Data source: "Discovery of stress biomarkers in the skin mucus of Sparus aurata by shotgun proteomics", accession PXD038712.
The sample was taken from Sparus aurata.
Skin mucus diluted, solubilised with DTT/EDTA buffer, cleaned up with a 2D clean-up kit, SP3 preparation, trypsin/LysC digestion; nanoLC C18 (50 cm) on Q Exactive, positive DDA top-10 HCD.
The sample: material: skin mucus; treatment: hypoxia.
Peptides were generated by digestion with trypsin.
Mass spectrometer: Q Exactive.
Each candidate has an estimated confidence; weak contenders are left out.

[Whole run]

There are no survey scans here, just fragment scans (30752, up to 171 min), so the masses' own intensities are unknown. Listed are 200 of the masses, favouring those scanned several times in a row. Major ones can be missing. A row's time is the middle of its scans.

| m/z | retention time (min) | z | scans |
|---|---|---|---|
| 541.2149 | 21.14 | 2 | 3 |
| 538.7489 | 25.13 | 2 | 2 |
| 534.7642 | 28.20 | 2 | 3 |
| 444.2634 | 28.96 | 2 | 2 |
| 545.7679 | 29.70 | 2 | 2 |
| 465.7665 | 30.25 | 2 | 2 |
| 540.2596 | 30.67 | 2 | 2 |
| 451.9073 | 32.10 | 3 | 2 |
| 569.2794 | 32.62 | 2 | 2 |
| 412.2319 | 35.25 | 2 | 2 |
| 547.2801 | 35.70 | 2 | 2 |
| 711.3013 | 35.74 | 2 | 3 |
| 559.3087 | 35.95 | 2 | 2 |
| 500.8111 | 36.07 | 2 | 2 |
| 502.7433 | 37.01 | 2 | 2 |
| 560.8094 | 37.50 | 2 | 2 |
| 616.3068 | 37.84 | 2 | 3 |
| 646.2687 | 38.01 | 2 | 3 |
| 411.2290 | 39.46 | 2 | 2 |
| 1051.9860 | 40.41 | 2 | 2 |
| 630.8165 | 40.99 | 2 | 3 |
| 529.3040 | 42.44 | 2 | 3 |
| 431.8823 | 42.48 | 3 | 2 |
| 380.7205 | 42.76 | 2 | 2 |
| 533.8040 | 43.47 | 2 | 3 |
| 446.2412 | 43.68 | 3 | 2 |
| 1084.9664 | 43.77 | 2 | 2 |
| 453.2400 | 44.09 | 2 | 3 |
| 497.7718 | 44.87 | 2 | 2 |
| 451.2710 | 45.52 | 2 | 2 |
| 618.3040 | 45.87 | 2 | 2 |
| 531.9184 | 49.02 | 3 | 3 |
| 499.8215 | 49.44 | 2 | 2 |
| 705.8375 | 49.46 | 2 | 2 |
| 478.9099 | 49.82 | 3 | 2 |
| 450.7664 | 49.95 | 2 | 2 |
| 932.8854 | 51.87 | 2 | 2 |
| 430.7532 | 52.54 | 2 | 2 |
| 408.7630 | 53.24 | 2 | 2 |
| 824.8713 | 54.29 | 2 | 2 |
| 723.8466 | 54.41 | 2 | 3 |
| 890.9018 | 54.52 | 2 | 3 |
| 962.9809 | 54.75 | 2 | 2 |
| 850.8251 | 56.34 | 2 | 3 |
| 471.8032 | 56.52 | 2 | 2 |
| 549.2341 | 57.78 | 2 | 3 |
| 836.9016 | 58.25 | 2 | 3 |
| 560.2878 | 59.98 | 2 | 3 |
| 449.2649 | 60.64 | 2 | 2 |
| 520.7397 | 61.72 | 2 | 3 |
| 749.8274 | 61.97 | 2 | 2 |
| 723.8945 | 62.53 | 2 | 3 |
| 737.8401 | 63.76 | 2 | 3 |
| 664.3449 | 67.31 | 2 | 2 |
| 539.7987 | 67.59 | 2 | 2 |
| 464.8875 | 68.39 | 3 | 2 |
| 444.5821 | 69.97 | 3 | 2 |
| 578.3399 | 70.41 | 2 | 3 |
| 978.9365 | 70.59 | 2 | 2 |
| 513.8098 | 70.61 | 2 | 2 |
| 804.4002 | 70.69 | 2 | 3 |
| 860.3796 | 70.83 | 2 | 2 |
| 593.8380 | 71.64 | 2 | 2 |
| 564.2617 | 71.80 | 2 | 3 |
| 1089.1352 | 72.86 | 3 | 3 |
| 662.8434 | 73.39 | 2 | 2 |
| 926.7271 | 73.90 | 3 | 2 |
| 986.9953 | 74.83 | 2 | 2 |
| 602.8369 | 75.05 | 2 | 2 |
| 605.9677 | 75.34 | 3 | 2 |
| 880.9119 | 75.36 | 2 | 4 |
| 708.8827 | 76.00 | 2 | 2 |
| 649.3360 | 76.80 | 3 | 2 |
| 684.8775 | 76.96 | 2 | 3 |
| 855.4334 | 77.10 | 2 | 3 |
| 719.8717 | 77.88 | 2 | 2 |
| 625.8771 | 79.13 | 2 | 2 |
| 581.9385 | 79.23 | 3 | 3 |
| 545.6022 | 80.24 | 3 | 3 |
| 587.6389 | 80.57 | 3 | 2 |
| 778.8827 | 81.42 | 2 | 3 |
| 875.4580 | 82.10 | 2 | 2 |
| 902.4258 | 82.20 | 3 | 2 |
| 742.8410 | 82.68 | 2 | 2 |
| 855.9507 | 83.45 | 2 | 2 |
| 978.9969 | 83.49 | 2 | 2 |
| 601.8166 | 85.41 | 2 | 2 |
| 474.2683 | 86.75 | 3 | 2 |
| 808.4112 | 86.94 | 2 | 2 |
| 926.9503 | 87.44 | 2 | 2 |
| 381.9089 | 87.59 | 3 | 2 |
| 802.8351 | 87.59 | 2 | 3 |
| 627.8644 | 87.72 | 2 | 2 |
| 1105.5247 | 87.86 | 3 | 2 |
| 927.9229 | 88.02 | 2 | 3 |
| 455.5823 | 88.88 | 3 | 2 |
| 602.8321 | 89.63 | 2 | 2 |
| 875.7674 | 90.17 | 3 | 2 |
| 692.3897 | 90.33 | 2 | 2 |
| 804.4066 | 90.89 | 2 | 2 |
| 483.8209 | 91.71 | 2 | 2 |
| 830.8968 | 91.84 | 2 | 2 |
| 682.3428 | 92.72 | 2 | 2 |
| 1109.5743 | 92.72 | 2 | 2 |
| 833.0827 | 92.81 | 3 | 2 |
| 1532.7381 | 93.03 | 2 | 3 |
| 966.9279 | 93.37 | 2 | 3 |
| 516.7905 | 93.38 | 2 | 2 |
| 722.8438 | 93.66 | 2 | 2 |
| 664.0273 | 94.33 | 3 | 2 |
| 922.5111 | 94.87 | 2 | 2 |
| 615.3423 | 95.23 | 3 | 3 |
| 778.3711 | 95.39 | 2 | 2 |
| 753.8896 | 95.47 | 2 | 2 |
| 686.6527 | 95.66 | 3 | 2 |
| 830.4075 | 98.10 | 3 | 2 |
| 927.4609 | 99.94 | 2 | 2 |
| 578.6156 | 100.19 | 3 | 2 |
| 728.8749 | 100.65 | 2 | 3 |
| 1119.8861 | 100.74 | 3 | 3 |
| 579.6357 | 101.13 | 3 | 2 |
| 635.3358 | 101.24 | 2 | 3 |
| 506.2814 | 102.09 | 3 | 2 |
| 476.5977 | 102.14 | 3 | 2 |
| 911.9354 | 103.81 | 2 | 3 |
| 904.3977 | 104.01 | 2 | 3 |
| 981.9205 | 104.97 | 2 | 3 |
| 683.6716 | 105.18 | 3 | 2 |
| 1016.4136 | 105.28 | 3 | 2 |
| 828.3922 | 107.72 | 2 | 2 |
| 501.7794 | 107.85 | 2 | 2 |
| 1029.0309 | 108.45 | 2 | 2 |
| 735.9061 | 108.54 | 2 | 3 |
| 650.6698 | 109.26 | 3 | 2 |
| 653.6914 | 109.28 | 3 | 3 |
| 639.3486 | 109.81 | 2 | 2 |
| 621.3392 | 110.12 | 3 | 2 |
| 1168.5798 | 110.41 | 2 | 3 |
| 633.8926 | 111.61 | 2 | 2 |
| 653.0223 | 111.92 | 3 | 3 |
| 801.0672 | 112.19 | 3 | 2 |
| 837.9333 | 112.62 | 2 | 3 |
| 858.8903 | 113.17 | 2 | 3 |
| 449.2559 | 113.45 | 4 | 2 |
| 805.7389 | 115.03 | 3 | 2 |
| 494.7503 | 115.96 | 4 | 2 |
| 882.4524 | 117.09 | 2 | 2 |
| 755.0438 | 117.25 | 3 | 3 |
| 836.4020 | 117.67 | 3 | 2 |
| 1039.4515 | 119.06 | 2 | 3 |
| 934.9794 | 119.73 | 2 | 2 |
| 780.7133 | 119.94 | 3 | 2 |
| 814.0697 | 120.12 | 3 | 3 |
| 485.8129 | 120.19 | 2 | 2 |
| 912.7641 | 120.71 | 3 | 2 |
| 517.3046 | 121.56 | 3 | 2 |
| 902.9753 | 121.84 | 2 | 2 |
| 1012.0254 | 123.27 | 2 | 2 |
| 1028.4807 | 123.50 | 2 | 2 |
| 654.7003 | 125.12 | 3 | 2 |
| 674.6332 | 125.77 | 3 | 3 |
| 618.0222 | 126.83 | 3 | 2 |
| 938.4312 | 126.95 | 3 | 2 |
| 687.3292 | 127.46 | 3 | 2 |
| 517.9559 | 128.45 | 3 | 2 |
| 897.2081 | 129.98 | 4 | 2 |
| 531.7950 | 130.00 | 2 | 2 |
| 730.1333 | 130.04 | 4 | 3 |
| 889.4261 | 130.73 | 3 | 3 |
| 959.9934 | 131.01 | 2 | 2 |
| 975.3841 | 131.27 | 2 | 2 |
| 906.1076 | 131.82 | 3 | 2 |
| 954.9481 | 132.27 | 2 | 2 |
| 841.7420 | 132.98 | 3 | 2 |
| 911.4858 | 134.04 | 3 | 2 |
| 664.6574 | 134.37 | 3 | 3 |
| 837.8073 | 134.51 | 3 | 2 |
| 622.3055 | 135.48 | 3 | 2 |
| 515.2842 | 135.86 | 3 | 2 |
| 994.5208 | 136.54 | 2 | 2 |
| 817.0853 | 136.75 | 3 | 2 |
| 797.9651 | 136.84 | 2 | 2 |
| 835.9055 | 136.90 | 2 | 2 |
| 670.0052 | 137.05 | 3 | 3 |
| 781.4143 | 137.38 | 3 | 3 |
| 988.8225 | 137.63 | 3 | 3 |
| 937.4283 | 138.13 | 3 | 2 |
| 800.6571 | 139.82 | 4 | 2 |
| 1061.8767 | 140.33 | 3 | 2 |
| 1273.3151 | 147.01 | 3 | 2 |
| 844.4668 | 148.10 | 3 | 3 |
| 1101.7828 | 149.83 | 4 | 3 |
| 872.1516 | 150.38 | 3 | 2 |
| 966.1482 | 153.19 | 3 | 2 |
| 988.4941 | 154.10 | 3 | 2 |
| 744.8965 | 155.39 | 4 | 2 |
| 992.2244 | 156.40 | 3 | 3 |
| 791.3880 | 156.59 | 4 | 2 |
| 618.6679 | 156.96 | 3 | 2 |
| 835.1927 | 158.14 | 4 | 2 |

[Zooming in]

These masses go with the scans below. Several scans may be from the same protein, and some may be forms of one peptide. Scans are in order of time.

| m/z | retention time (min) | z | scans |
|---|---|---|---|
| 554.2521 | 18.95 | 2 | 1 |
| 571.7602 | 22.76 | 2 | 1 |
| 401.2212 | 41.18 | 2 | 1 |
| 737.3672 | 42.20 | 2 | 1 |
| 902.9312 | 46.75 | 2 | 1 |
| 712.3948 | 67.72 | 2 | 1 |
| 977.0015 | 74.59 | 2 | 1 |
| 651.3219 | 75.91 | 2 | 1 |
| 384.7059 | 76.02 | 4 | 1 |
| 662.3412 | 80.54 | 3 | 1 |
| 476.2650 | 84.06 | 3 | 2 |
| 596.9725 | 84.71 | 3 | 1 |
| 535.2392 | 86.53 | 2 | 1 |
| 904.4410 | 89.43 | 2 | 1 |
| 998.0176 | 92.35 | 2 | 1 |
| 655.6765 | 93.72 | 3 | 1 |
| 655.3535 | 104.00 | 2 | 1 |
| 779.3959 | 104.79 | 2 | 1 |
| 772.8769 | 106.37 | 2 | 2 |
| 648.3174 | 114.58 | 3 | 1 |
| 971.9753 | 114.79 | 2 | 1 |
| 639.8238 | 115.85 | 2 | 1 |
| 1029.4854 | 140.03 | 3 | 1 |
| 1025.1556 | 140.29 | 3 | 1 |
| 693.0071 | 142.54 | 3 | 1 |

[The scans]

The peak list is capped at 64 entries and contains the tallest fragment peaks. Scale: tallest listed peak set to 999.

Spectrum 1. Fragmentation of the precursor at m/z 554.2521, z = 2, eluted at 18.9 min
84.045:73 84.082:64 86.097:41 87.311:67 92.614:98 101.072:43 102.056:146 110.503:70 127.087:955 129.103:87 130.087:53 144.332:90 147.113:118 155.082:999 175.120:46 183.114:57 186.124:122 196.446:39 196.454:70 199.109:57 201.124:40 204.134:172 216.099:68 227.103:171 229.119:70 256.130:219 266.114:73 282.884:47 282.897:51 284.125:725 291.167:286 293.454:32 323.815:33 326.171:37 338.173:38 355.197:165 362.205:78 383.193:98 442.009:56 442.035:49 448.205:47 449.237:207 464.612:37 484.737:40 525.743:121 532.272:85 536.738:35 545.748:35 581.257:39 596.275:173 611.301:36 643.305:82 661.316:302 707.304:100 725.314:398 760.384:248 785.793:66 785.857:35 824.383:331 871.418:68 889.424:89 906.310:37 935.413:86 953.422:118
Interpretation: GPEVEM(ox)SASGK
ID confidence: 99%
From: AHNAK nucleoprotein (AHNAK, A0A671VWS5)
Assigned peaks:
* 84.045 = immonium E-H2O
* 84.082 = immonium K-NH3
* 102.056 = immonium E
* 127.087 = a2
* 129.103 = y1-H2O
* 130.087 = y1-NH3
* 147.113 = y1
* 155.082 = b2
* 186.124 = y2-H2O
* 199.109 = int(PE-CO)
* 201.124 = int(EV-CO)
* 204.134 = y2
* 216.099 = int(ASG)
* 227.103 = int(PE)
* 229.119 = int(EV)
* 256.130 = a3
* 266.114 = b3-H2O
* 284.125 = b3
* 291.167 = y3
* 326.171 = int(PEV)
* 355.197 = a4
* 362.205 = y4
* 383.193 = b4
* 449.237 = y5
* 525.743 = y10 2+
* 532.272 = y6-CH4SO
* 596.275 = y6
* 661.316 = y7-CH4SO
* 707.304 = y7-H2O
* 725.314 = y7
* 760.384 = y8-CH4SO
* 824.383 = y8
* 889.424 = y9-CH4SO
* 935.413 = y9-H2O
* 953.422 = y9

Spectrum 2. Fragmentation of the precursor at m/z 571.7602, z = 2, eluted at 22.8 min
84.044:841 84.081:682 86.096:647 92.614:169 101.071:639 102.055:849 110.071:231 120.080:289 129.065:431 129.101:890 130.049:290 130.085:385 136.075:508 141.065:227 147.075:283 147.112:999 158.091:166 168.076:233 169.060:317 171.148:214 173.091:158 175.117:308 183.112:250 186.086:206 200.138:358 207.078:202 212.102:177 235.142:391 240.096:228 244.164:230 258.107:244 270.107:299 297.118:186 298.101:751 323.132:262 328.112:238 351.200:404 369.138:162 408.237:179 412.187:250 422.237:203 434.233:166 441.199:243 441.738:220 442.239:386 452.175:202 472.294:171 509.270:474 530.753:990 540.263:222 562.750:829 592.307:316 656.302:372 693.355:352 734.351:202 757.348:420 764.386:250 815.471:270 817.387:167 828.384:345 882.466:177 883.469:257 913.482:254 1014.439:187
Interpretation: QGEATM(ox)SAGFK
ID confidence: 99%
From: AHNAK nucleoprotein (AHNAK, A0A671VWS5)
Assigned peaks:
* 84.044 = immonium E-H2O
* 84.081 = immonium K-NH3
* 101.071 = a1
* 102.055 = immonium E
* 120.080 = immonium F
* 129.101 = y1-H2O
* 130.085 = y1-NH3
* 147.112 = y1
* 158.091 = a2
* 168.076 = b2-H2O
* 169.060 = b2-NH3
* 186.086 = b2
* 240.096 = int(GEA-H2O)
* 258.107 = int(GEA)
* 297.118 = b3-H2O
* 298.101 = b3-NH3
* 351.200 = y3
* 369.138 = b4-NH3
* 422.237 = y4
* 509.270 = y5
* 562.750 = p-H2O 2+
* 592.307 = y6-CH4SO
* 656.302 = y6
* 693.355 = y7-CH4SO
* 757.348 = y7
* 764.386 = y8-CH4SO
* 828.384 = y8

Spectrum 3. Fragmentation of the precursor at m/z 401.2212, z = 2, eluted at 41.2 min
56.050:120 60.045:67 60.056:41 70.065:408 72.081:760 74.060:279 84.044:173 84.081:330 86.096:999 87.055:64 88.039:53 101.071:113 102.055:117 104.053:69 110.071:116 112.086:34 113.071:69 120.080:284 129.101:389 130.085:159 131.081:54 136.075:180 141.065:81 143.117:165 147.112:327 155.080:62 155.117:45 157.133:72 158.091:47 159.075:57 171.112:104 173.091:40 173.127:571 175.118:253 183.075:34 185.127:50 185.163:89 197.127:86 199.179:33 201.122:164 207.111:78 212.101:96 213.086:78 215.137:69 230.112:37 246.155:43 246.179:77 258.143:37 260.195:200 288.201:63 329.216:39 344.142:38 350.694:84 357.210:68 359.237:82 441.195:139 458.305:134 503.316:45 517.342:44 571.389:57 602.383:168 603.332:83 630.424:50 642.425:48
Interpretation: TPDIDIK
ID confidence: 50%
Not ruled out: TPDLDIK, probability 50%
The I/L forms fit the peaks equally well.
From: AHNAK nucleoprotein (AHNAK, A0A671VWS5)
Assigned peaks (best match):
* 70.065 = immonium P
* 74.060 = a1
* 84.081 = immonium K-NH3
* 86.096 = immonium L/I
* 88.039 = immonium D
* 129.101 = y1-H2O
* 130.085 = y1-NH3
* 147.112 = y1
* 171.112 = a2
* 260.195 = y2
* 344.142 = int(DID)
* 350.694 = y6 2+
* 357.210 = y3-H2O
* 441.195 = int(PDID)
* 603.332 = y5

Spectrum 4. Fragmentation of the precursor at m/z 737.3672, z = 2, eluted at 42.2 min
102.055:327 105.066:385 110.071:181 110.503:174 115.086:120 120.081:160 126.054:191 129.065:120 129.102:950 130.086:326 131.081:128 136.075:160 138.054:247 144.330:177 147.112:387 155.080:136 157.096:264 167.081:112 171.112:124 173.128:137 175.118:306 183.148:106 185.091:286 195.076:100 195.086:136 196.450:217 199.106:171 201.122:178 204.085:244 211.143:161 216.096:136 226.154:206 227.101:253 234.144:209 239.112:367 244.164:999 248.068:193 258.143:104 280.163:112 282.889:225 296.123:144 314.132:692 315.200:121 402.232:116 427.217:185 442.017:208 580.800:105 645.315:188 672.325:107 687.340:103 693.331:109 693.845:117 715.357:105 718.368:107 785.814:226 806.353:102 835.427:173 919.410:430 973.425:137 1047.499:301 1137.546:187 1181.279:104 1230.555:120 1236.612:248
Interpretation: SPELKGDMDVSAPK
ID confidence: 99%
From: AHNAK nucleoprotein (AHNAK, A0A671VWS5)
Assigned peaks:
* 102.055 = immonium E
* 129.102 = y1-H2O
* 130.086 = y1-NH3
* 147.112 = y1
* 157.096 = a2
* 167.081 = b2-H2O
* 185.091 = b2
* 226.154 = y2-H2O
* 244.164 = y2
* 258.143 = int(VSA)
* 296.123 = b3-H2O
* 314.132 = b3
* 315.200 = y3
* 402.232 = y4
* 427.217 = b4
* 580.800 = y11 2+
* 645.315 = y12 2+
* 693.845 = y13 2+
* 919.410 = y9
* 973.425 = b9
* 1047.499 = y10
* 1230.555 = b12

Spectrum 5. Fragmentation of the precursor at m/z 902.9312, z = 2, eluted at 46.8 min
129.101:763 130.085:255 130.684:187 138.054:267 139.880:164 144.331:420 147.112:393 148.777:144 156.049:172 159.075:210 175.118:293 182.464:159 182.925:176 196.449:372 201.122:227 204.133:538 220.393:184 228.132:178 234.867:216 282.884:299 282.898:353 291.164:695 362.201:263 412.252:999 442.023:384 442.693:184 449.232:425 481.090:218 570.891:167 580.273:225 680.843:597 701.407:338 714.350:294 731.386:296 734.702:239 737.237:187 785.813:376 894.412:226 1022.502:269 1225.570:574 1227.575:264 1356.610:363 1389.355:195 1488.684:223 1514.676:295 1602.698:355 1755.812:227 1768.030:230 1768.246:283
Against scan 1, the neutral mass is about 697.36 Da heavier. Recurring here: scan 1's y1, y2, y3, y4 and y5.
Interpretation: GGSAGDLRGPEVEMSASGK
ID confidence: 90%
From: AHNAK nucleoprotein (AHNAK, A0A671VWS5)
Assigned peaks:
* 129.101 = y1-H2O
* 130.085 = y1-NH3
* 147.112 = y1
* 204.133 = y2
* 291.164 = y3
* 362.201 = y4
* 449.232 = y5
* 580.273 = y6
* 680.843 = y13 2+
* 714.350 = b8
* 894.412 = p-NH3 2+
* 1225.570 = b13
* 1356.610 = b14
* 1514.676 = b16

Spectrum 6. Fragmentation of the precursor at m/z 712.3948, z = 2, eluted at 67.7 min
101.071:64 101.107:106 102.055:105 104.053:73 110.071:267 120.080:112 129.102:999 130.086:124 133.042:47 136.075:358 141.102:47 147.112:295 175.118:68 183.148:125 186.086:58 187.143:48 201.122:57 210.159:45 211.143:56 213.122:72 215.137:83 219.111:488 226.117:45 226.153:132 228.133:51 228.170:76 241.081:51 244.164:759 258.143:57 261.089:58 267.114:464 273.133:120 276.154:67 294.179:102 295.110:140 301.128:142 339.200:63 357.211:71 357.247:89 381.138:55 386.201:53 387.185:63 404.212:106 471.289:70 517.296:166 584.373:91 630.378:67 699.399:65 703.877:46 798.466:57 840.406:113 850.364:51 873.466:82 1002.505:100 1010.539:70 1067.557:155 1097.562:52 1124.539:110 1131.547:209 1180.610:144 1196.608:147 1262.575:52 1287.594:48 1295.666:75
Interpretation: KVEGPDVDINLPK
ID confidence: 99%
From: AHNAK nucleoprotein (AHNAK, A0A671VWS5)
Assigned peaks:
* 101.107 = a1
* 102.055 = immonium E
* 129.102 = y1-H2O
* 130.086 = y1-NH3
* 147.112 = y1
* 210.159 = b2-H2O
* 211.143 = b2-NH3
* 226.153 = y2-H2O
* 228.170 = b2
* 244.164 = y2
* 339.200 = b3-H2O
* 357.211 = b3
* 357.247 = y3
* 471.289 = y4
* 584.373 = y5
* 699.399 = y6
* 703.877 = p-NH3 2+
* 798.466 = y7
* 840.406 = b8
* 1010.539 = y9
* 1067.557 = y10
* 1180.610 = b11
* 1196.608 = y11
* 1295.666 = y12

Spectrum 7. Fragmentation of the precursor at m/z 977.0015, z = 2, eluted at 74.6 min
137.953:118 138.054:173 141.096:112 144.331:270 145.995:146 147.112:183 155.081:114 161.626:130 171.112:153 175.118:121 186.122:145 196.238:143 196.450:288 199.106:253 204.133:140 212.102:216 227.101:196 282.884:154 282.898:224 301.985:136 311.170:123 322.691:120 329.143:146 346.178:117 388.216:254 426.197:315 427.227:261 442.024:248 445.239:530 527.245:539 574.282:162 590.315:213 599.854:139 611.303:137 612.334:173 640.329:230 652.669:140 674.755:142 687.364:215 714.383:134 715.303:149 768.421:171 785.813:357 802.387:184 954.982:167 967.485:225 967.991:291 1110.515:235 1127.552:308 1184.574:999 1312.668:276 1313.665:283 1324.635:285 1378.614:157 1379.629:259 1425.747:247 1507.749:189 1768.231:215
Interpretation: TPNVDIKGPEVDIEGPSGK at M+1
ID confidence: 90%
From: AHNAK nucleoprotein (AHNAK, A0A671VWS5)
Assigned peaks:
* 147.112 = y1
* 155.081 = int(GP)
* 171.112 = a2
* 186.122 = y2-H2O
* 199.106 = b2
* 204.133 = y2
* 212.102 = int(PN)
* 227.101 = int(PE)
* 311.170 = int(PNV)
* 329.143 = int(NVD)
* 388.216 = y4
* 426.197 = int(PNVD)
* 427.227 = y5-H2O
* 445.239 = y5
* 527.245 = b5
* 574.282 = y6
* 612.334 = a6
* 640.329 = b6
* 687.364 = y7
* 768.421 = b7
* 802.387 = y8
* 967.485 = p-H2O 2+
* 967.991 = p-NH3 2+
* 1110.515 = y11-NH3
* 1127.552 = y11
* 1184.574 = y12
* 1312.668 = y13
* 1313.665 = y13 iso1
* 1425.747 = y14
* 1507.749 = b14

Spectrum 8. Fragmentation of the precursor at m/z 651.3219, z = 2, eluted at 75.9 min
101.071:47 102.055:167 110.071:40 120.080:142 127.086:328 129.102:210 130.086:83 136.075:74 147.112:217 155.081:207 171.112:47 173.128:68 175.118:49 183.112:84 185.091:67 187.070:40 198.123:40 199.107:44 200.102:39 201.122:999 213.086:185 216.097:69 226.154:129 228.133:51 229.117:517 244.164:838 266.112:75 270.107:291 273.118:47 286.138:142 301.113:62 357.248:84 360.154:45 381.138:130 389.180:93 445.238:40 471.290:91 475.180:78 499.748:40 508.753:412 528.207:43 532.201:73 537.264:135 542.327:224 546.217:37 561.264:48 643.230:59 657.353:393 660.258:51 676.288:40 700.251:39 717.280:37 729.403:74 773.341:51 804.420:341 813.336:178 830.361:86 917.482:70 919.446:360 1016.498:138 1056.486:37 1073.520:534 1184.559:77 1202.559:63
Interpretation: VEGPDFDANLPK
ID confidence: 99%
From: AHNAK nucleoprotein (AHNAK, A0A671VWS5)
Assigned peaks:
* 102.055 = immonium E
* 120.080 = immonium F
* 127.086 = int(GP-CO)
* 129.102 = y1-H2O
* 130.086 = y1-NH3
* 147.112 = y1
* 155.081 = int(GP)
* 185.091 = int(PD-CO)
* 187.070 = int(EG)
* 201.122 = a2
* 213.086 = int(PD)
* 226.154 = y2-H2O
* 228.133 = int(NL)
* 229.117 = b2
* 244.164 = y2
* 270.107 = int(GPD)
* 286.138 = b3
* 301.113 = int(DAN)
* 357.248 = y3
* 360.154 = int(PDF)
* 471.290 = y4
* 475.180 = int(PDFD)
* 499.748 = y9-H2O 2+
* 508.753 = y9 2+
* 537.264 = y10 2+
* 542.327 = y5
* 546.217 = int(PDFDA)
* 657.353 = y6
* 660.258 = int(PDFDAN)
* 804.420 = y7
* 813.336 = b8-H2O
* 919.446 = y8
* 1016.498 = y9
* 1056.486 = y10-NH3
* 1073.520 = y10
* 1184.559 = y11-H2O
* 1202.559 = y11

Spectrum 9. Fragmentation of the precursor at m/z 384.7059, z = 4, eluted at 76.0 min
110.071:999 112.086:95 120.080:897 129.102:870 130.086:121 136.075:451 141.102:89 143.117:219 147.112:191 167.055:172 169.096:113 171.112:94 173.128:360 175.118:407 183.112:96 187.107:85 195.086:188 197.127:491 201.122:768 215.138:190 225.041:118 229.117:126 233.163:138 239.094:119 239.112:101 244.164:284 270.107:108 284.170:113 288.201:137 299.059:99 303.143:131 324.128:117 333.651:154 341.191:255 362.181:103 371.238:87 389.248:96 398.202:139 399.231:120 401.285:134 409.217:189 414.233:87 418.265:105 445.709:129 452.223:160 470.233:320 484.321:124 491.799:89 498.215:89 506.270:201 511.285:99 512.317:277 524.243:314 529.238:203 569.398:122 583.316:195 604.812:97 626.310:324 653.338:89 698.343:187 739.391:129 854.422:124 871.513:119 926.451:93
Interpretation: VDIKGPDLDIEGHK
ID confidence: 99%
From: AHNAK nucleoprotein (AHNAK, A0A671VWS5)
Assigned peaks:
* 110.071 = immonium H
* 129.102 = y1-H2O
* 130.086 = y1-NH3
* 147.112 = y1
* 187.107 = a2
* 270.107 = int(GPD)
* 284.170 = y2
* 324.128 = int(EGH)
* 341.191 = y3
* 398.202 = int(KGPD)
* 414.233 = int(DIKG)
* 452.223 = y4-H2O
* 470.233 = y4
* 583.316 = y5
* 604.812 = y11 2+
* 698.343 = y6
* 926.451 = y8

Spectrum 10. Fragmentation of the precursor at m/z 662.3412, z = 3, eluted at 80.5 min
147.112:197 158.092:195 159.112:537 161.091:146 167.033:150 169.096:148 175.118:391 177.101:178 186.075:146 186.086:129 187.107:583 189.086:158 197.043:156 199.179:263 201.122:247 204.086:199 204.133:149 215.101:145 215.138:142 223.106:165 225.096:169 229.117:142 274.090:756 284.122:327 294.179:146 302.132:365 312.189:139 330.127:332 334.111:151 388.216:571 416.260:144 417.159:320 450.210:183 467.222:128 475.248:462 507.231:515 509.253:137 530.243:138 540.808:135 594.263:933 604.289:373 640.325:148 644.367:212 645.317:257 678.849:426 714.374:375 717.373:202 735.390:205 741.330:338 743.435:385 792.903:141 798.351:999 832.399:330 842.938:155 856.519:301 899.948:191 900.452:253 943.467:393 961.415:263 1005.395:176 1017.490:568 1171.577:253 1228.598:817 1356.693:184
Interpretation: VSDVDIKGPEIDIESPSGK
ID confidence: 99%
From: AHNAK nucleoprotein (AHNAK, A0A671VWS5)
Assigned peaks:
* 147.112 = y1
* 159.112 = a2
* 169.096 = b2-H2O
* 187.107 = b2
* 204.133 = y2
* 284.122 = b3-H2O
* 302.132 = b3
* 330.127 = int(DVD)
* 388.216 = y4
* 417.159 = int(SDVD)
* 475.248 = y5
* 604.289 = y6
* 678.849 = y13 2+
* 717.373 = y7
* 735.390 = y14 2+
* 792.903 = y15 2+
* 832.399 = y8
* 899.948 = y17 2+
* 900.452 = y17 2+ iso1
* 943.467 = y18 2+
* 1171.577 = y11
* 1228.598 = y12
* 1356.693 = y13

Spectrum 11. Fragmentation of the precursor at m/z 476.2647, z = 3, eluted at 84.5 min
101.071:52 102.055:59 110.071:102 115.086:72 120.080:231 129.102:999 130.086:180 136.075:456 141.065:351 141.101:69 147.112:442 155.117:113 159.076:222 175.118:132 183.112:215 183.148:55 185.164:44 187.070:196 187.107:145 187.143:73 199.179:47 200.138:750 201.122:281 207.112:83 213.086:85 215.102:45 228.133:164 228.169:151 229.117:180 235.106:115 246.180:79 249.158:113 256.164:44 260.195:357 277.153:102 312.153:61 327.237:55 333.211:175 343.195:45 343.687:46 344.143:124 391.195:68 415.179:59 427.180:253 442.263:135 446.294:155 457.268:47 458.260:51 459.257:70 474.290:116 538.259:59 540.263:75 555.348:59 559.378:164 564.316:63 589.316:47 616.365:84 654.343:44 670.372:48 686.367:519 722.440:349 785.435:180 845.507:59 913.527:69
Interpretation: ADIDVKVPDVDIK
ID confidence: 99%
From: AHNAK nucleoprotein (AHNAK, A0A671VWS5)
Assigned peaks:
* 129.102 = y1-H2O
* 130.086 = y1-NH3
* 147.112 = y1
* 159.076 = a2
* 187.070 = b2
* 260.195 = y2
* 312.153 = int(VPD)
* 327.237 = int(VKV)
* 343.195 = int(DVK)
* 343.687 = y6 2+
* 344.143 = int(DID)
* 415.179 = b4
* 427.180 = int(PDVD)
* 442.263 = int(DVKV)
* 457.268 = y8 2+
* 474.290 = y4
* 540.263 = int(PDVDI)
* 564.316 = y10 2+
* 589.316 = y5
* 686.367 = y6
* 785.435 = y7
* 913.527 = y8

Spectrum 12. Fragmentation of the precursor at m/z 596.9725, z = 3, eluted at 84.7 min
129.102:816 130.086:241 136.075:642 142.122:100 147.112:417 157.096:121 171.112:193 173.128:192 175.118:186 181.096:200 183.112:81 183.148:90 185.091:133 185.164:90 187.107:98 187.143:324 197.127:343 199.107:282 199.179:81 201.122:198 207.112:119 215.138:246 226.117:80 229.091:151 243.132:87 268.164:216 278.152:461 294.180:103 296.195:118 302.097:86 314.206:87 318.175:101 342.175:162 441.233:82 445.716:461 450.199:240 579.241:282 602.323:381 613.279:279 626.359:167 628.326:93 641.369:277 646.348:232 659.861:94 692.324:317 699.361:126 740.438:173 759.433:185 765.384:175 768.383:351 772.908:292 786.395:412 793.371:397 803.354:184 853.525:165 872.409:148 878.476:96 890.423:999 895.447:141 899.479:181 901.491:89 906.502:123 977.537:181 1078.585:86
Interpretation: LKGDVDASLPTIEGDMK
ID confidence: 99%
From: AHNAK nucleoprotein (AHNAK, A0A671VWS5)
Assigned peaks:
* 129.102 = y1-H2O
* 130.086 = y1-NH3
* 147.112 = y1
* 199.107 = b4-NH3 2+
* 278.152 = y2
* 302.097 = int(EGD)
* 441.233 = b9-H2O 2+
* 445.716 = y8 2+
* 450.199 = y4
* 579.241 = y5
* 613.279 = int(PTIEGD)
* 628.326 = b6
* 692.324 = y6
* 699.361 = b7
* 768.383 = b8-H2O
* 786.395 = b8
* 793.371 = y7
* 872.409 = y8-H2O
* 890.423 = y8
* 899.479 = b9

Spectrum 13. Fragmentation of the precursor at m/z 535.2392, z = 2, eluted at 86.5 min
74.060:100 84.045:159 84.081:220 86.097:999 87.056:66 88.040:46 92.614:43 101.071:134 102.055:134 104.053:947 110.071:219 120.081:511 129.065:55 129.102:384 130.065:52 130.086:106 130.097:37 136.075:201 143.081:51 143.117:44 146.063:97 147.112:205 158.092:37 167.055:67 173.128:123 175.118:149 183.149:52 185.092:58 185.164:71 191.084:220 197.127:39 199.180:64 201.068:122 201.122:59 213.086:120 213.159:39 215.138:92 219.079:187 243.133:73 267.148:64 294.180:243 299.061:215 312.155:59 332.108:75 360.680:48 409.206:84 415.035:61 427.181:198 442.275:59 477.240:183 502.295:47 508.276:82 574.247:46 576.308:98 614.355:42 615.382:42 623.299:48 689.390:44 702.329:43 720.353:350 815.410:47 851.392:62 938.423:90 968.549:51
Interpretation: MSMPDVDFK
ID confidence: 99%
From: AHNAK nucleoprotein (AHNAK, A0A671VWS5)
Assigned peaks:
* 84.081 = immonium K-NH3
* 88.040 = immonium D
* 104.053 = immonium M
* 120.081 = immonium F
* 129.102 = y1-H2O
* 130.086 = y1-NH3
* 147.112 = y1
* 191.084 = a2
* 201.068 = b2-H2O
* 219.079 = b2
* 294.180 = y2
* 312.155 = y5 2+
* 332.108 = b3-H2O
* 360.680 = y6 2+
* 409.206 = y3
* 427.181 = int(PDVD)
* 508.276 = y4
* 574.247 = int(PDVDF)
* 623.299 = y5
* 720.353 = y6
* 851.392 = y7
* 938.423 = y8

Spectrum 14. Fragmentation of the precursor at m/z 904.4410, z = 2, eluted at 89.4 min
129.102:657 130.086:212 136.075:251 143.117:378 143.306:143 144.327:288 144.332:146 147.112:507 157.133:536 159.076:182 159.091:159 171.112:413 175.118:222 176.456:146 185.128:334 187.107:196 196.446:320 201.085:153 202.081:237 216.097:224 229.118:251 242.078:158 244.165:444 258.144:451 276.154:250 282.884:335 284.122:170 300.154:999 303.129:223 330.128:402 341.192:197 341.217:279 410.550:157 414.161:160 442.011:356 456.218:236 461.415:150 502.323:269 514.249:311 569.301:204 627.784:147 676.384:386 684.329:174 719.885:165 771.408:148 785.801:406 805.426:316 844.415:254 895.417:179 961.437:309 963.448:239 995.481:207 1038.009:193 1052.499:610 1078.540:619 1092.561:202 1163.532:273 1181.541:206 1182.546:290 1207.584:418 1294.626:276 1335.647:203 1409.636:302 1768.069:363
Interpretation: AIDVDIEGPDVDIDGHK
ID confidence: 99%
From: AHNAK nucleoprotein (AHNAK, A0A671VWS5)
Assigned peaks:
* 129.102 = y1-H2O
* 130.086 = y1-NH3
* 147.112 = y1
* 157.133 = a2
* 185.128 = b2
* 284.122 = int(EGP)
* 300.154 = b3
* 330.128 = int(DVD)
* 341.192 = y3
* 456.218 = y4
* 514.249 = b5
* 569.301 = y5
* 684.329 = y6
* 995.481 = y9
* 1052.499 = y10
* 1163.532 = y11-H2O
* 1181.541 = y11
* 1182.546 = y11 iso1
* 1294.626 = y12
* 1409.636 = y13

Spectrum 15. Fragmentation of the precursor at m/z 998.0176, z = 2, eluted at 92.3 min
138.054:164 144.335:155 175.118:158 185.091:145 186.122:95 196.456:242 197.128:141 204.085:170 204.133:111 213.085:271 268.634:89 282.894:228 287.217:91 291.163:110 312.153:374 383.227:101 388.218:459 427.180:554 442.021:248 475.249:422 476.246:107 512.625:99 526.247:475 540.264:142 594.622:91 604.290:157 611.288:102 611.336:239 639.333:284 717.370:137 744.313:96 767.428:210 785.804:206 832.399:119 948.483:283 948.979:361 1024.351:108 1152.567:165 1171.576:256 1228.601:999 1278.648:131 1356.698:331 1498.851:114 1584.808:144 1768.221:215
Interpretation: VPDVDIKGPEIDIESPSGK
ID confidence: 99%
From: AHNAK nucleoprotein (AHNAK, A0A671VWS5)
Assigned peaks:
* 185.091 = int(SP)
* 186.122 = y2-H2O
* 197.128 = b2
* 204.133 = y2
* 213.085 = int(PD)
* 291.163 = y3
* 312.153 = b3
* 388.218 = y4
* 427.180 = int(PDVD)
* 475.249 = y5
* 526.247 = b5
* 540.264 = int(PDVDI)
* 604.290 = y6
* 611.336 = a6
* 639.333 = b6
* 717.370 = y7
* 767.428 = b7
* 832.399 = y8
* 948.483 = y18 2+
* 948.979 = y18 2+ iso1
* 1171.576 = y11
* 1228.601 = y12
* 1278.648 = b12
* 1356.698 = y13
* 1584.808 = y15

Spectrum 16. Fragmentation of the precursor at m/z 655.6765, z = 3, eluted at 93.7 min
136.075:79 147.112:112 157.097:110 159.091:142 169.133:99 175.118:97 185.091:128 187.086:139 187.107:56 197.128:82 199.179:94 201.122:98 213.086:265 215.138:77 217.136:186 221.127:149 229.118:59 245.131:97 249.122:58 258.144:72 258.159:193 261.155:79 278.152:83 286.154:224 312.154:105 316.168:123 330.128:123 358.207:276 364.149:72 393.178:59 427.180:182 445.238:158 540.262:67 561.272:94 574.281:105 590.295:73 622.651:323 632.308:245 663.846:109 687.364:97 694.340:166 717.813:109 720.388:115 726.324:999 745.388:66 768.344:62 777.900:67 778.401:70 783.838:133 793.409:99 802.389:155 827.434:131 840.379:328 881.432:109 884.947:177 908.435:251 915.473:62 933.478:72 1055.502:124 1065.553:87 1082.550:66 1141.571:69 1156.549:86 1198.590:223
Interpretation: VPDVDIKGPEIDIESPGGK
ID confidence: 99%
From: AHNAK nucleoprotein (AHNAK, A0A671VWS5)
Assigned peaks:
* 147.112 = y1
* 169.133 = a2
* 187.107 = y2-NH3
* 197.128 = b2
* 261.155 = y3
* 312.154 = b3
* 330.128 = int(DVD)
* 358.207 = y4
* 427.180 = int(PDVD)
* 445.238 = y5
* 540.262 = int(PDVDI)
* 574.281 = y6
* 622.651 = y18 3+
* 663.846 = y13 2+
* 687.364 = y7
* 720.388 = y14 2+
* 777.900 = y15 2+
* 778.401 = y15 2+ iso1
* 802.389 = y8
* 827.434 = y16 2+
* 884.947 = y17 2+
* 915.473 = y9
* 933.478 = y18 2+
* 1141.571 = y11
* 1198.590 = y12

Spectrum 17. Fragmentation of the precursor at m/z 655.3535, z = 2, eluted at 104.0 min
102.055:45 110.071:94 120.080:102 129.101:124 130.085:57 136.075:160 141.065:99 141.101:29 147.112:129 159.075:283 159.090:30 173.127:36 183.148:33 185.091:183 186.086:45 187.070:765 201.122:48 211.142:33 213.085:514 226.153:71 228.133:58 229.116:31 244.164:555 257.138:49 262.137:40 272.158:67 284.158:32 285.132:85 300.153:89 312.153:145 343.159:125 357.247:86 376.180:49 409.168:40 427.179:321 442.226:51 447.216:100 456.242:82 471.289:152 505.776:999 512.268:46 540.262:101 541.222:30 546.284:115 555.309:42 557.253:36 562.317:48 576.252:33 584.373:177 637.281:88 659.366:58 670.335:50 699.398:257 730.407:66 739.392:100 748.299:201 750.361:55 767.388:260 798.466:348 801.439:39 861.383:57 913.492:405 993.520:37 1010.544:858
Interpretation: GEIPDVDINLPK
ID confidence: 99%
From: AHNAK nucleoprotein (AHNAK, A0A671VWS5)
Assigned peaks:
* 102.055 = immonium E
* 129.101 = y1-H2O
* 130.085 = y1-NH3
* 147.112 = y1
* 159.075 = a2
* 183.148 = int(IP-CO)
* 185.091 = int(PD-CO)
* 187.070 = b2
* 201.122 = int(DI-CO)
* 211.142 = int(IP)
* 213.085 = int(PD)
* 226.153 = y2-H2O
* 228.133 = int(IN)
* 229.116 = int(DI)
* 244.164 = y2
* 272.158 = a3
* 300.153 = b3
* 312.153 = int(PDV)
* 343.159 = int(DIN)
* 357.247 = y3
* 427.179 = int(PDVD)
* 442.226 = int(VDIN)
* 456.242 = int(DINL)
* 471.289 = y4
* 505.776 = y9 2+
* 540.262 = int(PDVDI)
* 562.317 = y10 2+
* 584.373 = y5
* 699.398 = y6
* 798.466 = y7
* 913.492 = y8
* 993.520 = y9-NH3
* 1010.544 = y9

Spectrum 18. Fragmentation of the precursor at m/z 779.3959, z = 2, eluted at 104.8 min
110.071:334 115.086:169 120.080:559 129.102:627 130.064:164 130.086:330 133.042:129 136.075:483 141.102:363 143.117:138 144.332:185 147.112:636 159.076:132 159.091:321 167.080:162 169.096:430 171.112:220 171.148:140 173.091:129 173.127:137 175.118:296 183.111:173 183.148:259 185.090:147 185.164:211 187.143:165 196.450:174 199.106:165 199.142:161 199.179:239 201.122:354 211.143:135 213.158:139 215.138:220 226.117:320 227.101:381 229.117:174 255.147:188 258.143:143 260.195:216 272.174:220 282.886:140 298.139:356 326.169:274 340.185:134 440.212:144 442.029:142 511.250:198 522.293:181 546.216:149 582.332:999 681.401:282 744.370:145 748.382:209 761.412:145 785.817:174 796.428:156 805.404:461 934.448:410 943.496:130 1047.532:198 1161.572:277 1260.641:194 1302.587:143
Interpretation: APEVNIEGPEFDIK
ID confidence: 99%
From: AHNAK nucleoprotein (AHNAK, A0A671VWS5)
Assigned peaks:
* 120.080 = immonium F
* 129.102 = y1-H2O
* 130.086 = y1-NH3
* 141.102 = a2
* 147.112 = y1
* 169.096 = b2
* 260.195 = y2
* 298.139 = b3
* 326.169 = int(PEV)
* 440.212 = int(PEVN)
* 511.250 = b5
* 522.293 = y4
* 748.382 = y6
* 805.404 = y7
* 934.448 = y8
* 1047.532 = y9
* 1161.572 = y10
* 1260.641 = y11

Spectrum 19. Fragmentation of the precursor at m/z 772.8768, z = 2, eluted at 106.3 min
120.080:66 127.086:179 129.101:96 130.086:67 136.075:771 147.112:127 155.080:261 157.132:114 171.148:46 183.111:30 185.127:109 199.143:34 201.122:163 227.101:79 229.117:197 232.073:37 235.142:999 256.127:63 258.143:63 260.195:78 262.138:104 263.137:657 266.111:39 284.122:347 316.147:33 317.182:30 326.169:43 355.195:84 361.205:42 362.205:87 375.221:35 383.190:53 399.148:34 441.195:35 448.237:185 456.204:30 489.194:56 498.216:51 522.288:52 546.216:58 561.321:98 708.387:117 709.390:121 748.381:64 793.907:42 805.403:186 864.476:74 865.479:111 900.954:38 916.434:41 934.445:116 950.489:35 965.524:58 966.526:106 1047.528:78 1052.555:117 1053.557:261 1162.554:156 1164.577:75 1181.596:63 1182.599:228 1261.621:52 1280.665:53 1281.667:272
Interpretation: GPEVDIEGPEFDIK
ID confidence: 99%
From: AHNAK nucleoprotein (AHNAK, A0A671VWS5)
Assigned peaks:
* 120.080 = immonium F
* 127.086 = a2
* 129.101 = y1-H2O
* 130.086 = y1-NH3
* 147.112 = y1
* 155.080 = b2
* 256.127 = a3
* 260.195 = y2
* 266.111 = b3-H2O
* 284.122 = b3
* 326.169 = int(PEV)
* 355.195 = a4
* 375.221 = y3
* 383.190 = b4
* 441.195 = int(PEVD)
* 489.194 = int(PEFD)
* 498.216 = b5
* 522.288 = y4
* 748.381 = y6
* 805.403 = y7
* 916.434 = y8-H2O
* 934.445 = y8
* 1047.528 = y9
* 1162.554 = y10
* 1261.621 = y11
Likely interfering peptide: YVVESTGVFLSVDK [z=2] - y2 262.138, b2 263.137, y3 361.205, b3 362.205, y4 448.237, y5 561.321, y6 708.387, y8 864.476, y9 965.524, y10 1052.555, y11 1181.596, b11 1182.599, y12 1280.665, b12 1281.667

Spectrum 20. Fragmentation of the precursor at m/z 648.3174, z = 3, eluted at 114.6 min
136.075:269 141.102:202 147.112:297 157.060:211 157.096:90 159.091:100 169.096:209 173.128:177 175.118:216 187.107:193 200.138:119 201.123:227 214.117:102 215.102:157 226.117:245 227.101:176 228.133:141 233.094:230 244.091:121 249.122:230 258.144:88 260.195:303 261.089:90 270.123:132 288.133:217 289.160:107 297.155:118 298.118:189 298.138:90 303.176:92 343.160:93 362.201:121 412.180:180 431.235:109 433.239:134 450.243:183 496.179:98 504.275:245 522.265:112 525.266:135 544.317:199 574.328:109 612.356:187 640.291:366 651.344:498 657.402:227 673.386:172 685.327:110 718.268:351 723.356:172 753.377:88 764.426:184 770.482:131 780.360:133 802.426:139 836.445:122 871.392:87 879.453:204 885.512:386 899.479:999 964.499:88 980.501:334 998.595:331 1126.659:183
Interpretation: MEGADVDVNLPEANIDIK
ID confidence: 90%
From: AHNAK nucleoprotein (AHNAK, A0A671VWS5)
Assigned peaks:
* 147.112 = y1
* 233.094 = a2
* 244.091 = int(GAD)
* 260.195 = y2
* 261.089 = b2
* 298.138 = int(PEA)
* 343.160 = int(NID)
* 412.180 = int(PEAN)
* 450.243 = y8 2+
* 525.266 = int(PEANI)
* 640.291 = int(PEANID)
* 673.386 = y6
* 718.268 = b7
* 802.426 = y7
* 899.479 = y8

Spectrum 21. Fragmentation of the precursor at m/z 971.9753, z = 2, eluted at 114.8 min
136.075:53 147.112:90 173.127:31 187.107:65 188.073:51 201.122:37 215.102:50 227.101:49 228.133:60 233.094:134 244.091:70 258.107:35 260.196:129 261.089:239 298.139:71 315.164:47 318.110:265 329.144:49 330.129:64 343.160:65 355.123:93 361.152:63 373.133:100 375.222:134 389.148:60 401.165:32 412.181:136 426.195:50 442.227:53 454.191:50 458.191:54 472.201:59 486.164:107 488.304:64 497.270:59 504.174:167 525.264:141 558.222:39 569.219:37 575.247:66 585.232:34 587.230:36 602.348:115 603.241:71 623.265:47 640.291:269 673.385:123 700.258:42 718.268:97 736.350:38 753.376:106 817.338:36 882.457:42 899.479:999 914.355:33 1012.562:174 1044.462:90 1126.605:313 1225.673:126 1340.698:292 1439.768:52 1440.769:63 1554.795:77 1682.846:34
Same neutral mass as scan 20, in a different charge state and at about the same time. The peaks in common include that scan's b2, b7, y1, y2, y6 and y8.
Interpretation: MEGADVDVNLPEANIDIK
ID confidence: 99%
From: AHNAK nucleoprotein (AHNAK, A0A671VWS5)
Assigned peaks:
* 147.112 = y1
* 187.107 = int(DV-CO)
* 215.102 = int(DV)
* 227.101 = int(PE)
* 228.133 = int(NL)
* 233.094 = a2
* 244.091 = int(GAD)
* 258.107 = int(EGA)
* 260.196 = y2
* 261.089 = b2
* 298.139 = int(PEA)
* 318.110 = b3
* 329.144 = int(DVN)
* 330.129 = int(DVD)
* 343.160 = int(NID)
* 361.152 = a4
* 373.133 = int(EGAD)
* 375.222 = y3
* 389.148 = b4
* 401.165 = int(ADVD)
* 412.181 = int(PEAN)
* 442.227 = int(DVNL)
* 486.164 = b5-H2O
* 488.304 = y4
* 504.174 = b5
* 525.264 = int(PEANI)
* 575.247 = a6
* 585.232 = b6-H2O
* 602.348 = y5
* 603.241 = b6
* 640.291 = int(PEANID)
* 673.385 = y6
* 700.258 = b7-H2O
* 718.268 = b7
* 817.338 = b8
* 882.457 = y8-NH3
* 899.479 = y8
* 914.355 = b9-NH3
* 1012.562 = y9
* 1044.462 = b10
* 1126.605 = y10
* 1225.673 = y11
* 1340.698 = y12
* 1439.768 = y13
* 1440.769 = y13 iso1
* 1554.795 = y14
* 1682.846 = y16

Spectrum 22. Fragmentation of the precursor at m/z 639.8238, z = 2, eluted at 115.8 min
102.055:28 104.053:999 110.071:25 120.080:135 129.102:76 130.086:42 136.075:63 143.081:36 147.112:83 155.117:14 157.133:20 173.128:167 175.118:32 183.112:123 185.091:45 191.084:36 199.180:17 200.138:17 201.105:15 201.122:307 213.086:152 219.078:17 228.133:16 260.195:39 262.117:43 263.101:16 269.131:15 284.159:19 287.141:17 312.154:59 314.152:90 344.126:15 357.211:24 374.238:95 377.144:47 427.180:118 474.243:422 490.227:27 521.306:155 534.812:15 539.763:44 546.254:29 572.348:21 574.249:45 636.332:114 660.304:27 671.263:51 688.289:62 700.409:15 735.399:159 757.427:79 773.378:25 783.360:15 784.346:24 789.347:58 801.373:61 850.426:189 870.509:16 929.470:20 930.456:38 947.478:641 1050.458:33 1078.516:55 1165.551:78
Interpretation: ISMPDVDFNLK
ID confidence: 99%
From: AHNAK nucleoprotein (AHNAK, A0A671VWS5)
Assigned peaks:
* 104.053 = immonium M
* 120.080 = immonium F
* 129.102 = y1-H2O
* 130.086 = y1-NH3
* 147.112 = y1
* 173.128 = a2
* 183.112 = b2-H2O
* 185.091 = int(PD-CO)
* 191.084 = int(SM-CO)
* 200.138 = int(NL-CO)
* 201.122 = b2
* 213.086 = int(PD)
* 219.078 = int(SM)
* 228.133 = int(NL)
* 260.195 = y2
* 262.117 = int(FN)
* 263.101 = int(DF)
* 312.154 = int(PDV)
* 314.152 = b3-H2O
* 344.126 = int(MPD)
* 357.211 = y3-NH3
* 374.238 = y3
* 377.144 = int(DFN)
* 427.180 = int(PDVD)
* 474.243 = y8 2+
* 490.227 = int(DFNL)
* 521.306 = y4
* 539.763 = y9 2+
* 574.249 = int(PDVDF)
* 636.332 = y5
* 688.289 = int(PDVDFN)
* 735.399 = y6
* 850.426 = y7
* 929.470 = y8-H2O
* 930.456 = y8-NH3
* 947.478 = y8
* 1078.516 = y9
* 1165.551 = y10

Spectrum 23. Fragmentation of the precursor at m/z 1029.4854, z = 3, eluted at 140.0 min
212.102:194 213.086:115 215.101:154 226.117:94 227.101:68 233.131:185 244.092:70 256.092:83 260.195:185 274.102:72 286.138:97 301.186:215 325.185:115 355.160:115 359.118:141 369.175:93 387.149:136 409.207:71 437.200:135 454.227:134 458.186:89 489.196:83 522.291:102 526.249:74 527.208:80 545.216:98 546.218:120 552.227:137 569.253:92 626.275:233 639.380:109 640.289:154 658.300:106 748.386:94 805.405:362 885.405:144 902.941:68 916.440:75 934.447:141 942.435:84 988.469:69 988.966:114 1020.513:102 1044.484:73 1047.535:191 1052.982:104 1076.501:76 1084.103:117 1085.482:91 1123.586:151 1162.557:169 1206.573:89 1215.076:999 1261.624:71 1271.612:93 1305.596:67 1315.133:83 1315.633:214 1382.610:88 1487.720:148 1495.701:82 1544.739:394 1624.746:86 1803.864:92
Against scan 19, the neutral mass is about 1541.70 Da heavier. Recurring here: scan 19's y2, y4, y6, y7, y8, y9, y10 and y11.
Interpretation: GDVDASLPNIEGDMKGPEVDIEGPEFDIK
ID confidence: 99%
From: AHNAK nucleoprotein (AHNAK, A0A671VWS5)
Assigned peaks:
* 212.102 = int(PN)
* 215.101 = int(DV)
* 227.101 = int(PE)
* 256.092 = int(DAS-H2O)
* 260.195 = y2
* 274.102 = int(DAS)
* 286.138 = int(VDA)
* 325.185 = int(LPN)
* 387.149 = b4
* 454.227 = int(PNIE)
* 458.186 = b5
* 489.196 = int(PEFD)
* 522.291 = y4
* 527.208 = b6-H2O
* 545.216 = b6
* 626.275 = int(PNIEGD)
* 640.289 = b7-H2O
* 658.300 = b7
* 748.386 = y6
* 805.405 = y7
* 916.440 = y8-H2O
* 934.447 = y8
* 988.469 = y18 2+
* 988.966 = y18 2+ iso1
* 1047.535 = y9
* 1052.982 = y19 2+
* 1162.557 = y10
* 1215.076 = y22 2+
* 1261.624 = y11
* 1271.612 = y23 2+
* 1315.133 = y24 2+
* 1315.633 = y24 2+ iso1
* 1487.720 = y13
* 1544.739 = y14
* 1803.864 = y16

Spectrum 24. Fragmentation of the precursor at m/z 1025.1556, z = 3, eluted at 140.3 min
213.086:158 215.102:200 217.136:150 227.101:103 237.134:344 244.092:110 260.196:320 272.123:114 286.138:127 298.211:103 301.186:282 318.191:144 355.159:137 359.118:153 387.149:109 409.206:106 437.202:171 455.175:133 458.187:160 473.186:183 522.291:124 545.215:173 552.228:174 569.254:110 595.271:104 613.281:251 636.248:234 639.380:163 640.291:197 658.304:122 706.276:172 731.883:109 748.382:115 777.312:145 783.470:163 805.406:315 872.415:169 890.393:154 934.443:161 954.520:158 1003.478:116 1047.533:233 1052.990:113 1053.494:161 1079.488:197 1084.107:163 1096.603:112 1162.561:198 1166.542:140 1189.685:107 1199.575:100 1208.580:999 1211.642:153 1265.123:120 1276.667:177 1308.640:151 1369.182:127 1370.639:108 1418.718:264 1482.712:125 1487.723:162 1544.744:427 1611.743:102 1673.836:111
Against scan 19, the neutral mass is about 1528.71 Da heavier. The peaks in common include that scan's y2, y4, y6, y7, y8, y9 and y10.
Interpretation: GDVDASLPTIEGDMKGPEVDIEGPEFDIK
ID confidence: 99%
From: AHNAK nucleoprotein (AHNAK, A0A671VWS5)
Assigned peaks:
* 260.196 = y2
* 272.123 = b3
* 286.138 = int(VDA)
* 387.149 = b4
* 458.187 = b5
* 522.291 = y4
* 545.215 = b6
* 613.281 = int(PTIEGD)
* 640.291 = b7-H2O
* 658.304 = b7
* 748.382 = y6
* 805.406 = y7
* 934.443 = y8
* 1047.533 = y9
* 1052.990 = y19 2+
* 1053.494 = y19 2+ iso1
* 1162.561 = y10
* 1199.575 = y22-H2O 2+
* 1208.580 = y22 2+
* 1265.123 = y23 2+
* 1308.640 = y24 2+
* 1487.723 = y13
* 1544.744 = y14
Likely interfering peptide: VVVLESRPTDNPTALSNLYILAGHENSY [z=3] - b3 298.211, y6 706.276, y7 777.312, b7 783.470, y8 890.393, y9 1003.478, b10 1096.603, y10 1166.542

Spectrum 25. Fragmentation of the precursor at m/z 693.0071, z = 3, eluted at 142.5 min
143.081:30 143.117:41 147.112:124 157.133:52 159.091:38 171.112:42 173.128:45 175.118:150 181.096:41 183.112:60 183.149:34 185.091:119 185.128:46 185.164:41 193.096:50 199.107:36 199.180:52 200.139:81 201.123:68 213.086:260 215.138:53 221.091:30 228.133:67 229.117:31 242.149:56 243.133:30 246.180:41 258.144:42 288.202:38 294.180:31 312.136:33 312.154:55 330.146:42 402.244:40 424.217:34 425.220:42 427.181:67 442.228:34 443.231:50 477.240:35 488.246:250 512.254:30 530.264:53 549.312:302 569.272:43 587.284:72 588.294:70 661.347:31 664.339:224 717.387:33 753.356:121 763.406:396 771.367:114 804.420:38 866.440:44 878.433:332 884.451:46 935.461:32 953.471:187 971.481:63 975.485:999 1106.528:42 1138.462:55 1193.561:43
Interpretation: MPTISGPSLSMPDVDFNLR
ID confidence: 99%
From: AHNAK nucleoprotein (AHNAK, A0A671VWS5)
Assigned peaks:
* 171.112 = int(PT-CO)
* 173.128 = int(IS-CO)
* 175.118 = y1
* 181.096 = int(PT-H2O)
* 183.112 = int(IS-H2O)
* 185.091 = int(PS)
* 199.107 = int(PT)
* 200.139 = int(NL-CO)
* 201.123 = int(IS)
* 213.086 = int(PD)
* 215.138 = int(TI)
* 228.133 = int(NL)
* 258.144 = int(ISG)
* 288.202 = y2
* 312.136 = b3-H2O
* 312.154 = int(PDV)
* 330.146 = b3
* 402.244 = y3
* 425.220 = b4-H2O
* 427.181 = int(PDVD)
* 443.231 = b4
* 488.246 = y8 2+
* 512.254 = b5-H2O
* 530.264 = b5
* 549.312 = y4
* 569.272 = b6-H2O
* 587.284 = b6
* 664.339 = y5
* 753.356 = b8-H2O
* 763.406 = y6
* 771.367 = b8
* 866.440 = b9-H2O
* 878.433 = y7
* 884.451 = b9
* 953.471 = b10-H2O
* 971.481 = b10
* 975.485 = y8
* 1106.528 = y9
* 1193.561 = y10

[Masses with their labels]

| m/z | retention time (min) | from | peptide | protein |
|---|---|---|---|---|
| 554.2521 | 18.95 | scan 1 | GPEVEM(ox)SASGK | AHNAK |
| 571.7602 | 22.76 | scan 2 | QGEATM(ox)SAGFK | AHNAK |
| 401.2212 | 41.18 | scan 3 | TPDIDIK (I or L uncertain) | AHNAK |
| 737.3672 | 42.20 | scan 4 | SPELKGDMDVSAPK | AHNAK |
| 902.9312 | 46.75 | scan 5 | GGSAGDLRGPEVEMSASGK | AHNAK |
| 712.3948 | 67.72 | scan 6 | KVEGPDVDINLPK | AHNAK |
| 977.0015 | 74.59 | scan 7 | TPNVDIKGPEVDIEGPSGK at M+1 | AHNAK |
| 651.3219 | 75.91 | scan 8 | VEGPDFDANLPK | AHNAK |
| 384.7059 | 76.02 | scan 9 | VDIKGPDLDIEGHK | AHNAK |
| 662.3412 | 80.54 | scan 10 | VSDVDIKGPEIDIESPSGK | AHNAK |
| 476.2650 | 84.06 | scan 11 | ADIDVKVPDVDIK | AHNAK |
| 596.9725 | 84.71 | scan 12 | LKGDVDASLPTIEGDMK | AHNAK |
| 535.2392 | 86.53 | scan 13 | MSMPDVDFK | AHNAK |
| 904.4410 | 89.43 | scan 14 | AIDVDIEGPDVDIDGHK | AHNAK |
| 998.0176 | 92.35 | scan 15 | VPDVDIKGPEIDIESPSGK | AHNAK |
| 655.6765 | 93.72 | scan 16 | VPDVDIKGPEIDIESPGGK | AHNAK |
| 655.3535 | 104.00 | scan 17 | GEIPDVDINLPK | AHNAK |
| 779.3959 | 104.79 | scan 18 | APEVNIEGPEFDIK | AHNAK |
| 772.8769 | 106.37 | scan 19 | GPEVDIEGPEFDIK | AHNAK |
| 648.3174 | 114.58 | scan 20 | MEGADVDVNLPEANIDIK | AHNAK |
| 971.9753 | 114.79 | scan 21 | MEGADVDVNLPEANIDIK | AHNAK |
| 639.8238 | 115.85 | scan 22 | ISMPDVDFNLK | AHNAK |
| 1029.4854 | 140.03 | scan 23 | GDVDASLPNIEGDMKGPEVDIEGPEFDIK | AHNAK |
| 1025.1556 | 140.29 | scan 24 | GDVDASLPTIEGDMKGPEVDIEGPEFDIK | AHNAK |
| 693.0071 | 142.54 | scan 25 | MPTISGPSLSMPDVDFNLR | AHNAK |

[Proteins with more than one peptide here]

- Scans 1, 2, 3, 4, 5, 6, 7, 8, 9, 10, 11, 12, 13, 14, 15, 16, 17, 18, 19, 20, 21, 22, 23, 24 and 25: 24 peptides of AHNAK nucleoprotein (AHNAK, A0A671VWS5). These scans cover residues 1015-1033, 1960-1976, 1996-2013, 2252-2270, 2286-2296, 2484-2496, 2793-2806, 2995-3006, 3013-3019, 3597-3615, 3770-3788, 3954-3967, 4058-4086, 4175-4191, 4296-4324, 5113-5121, 5224-5242, 5301-5313, 5378-5391, 5530-5541, 5999-6012, 6287-6297 and 6410-6428 of its 6582 residues.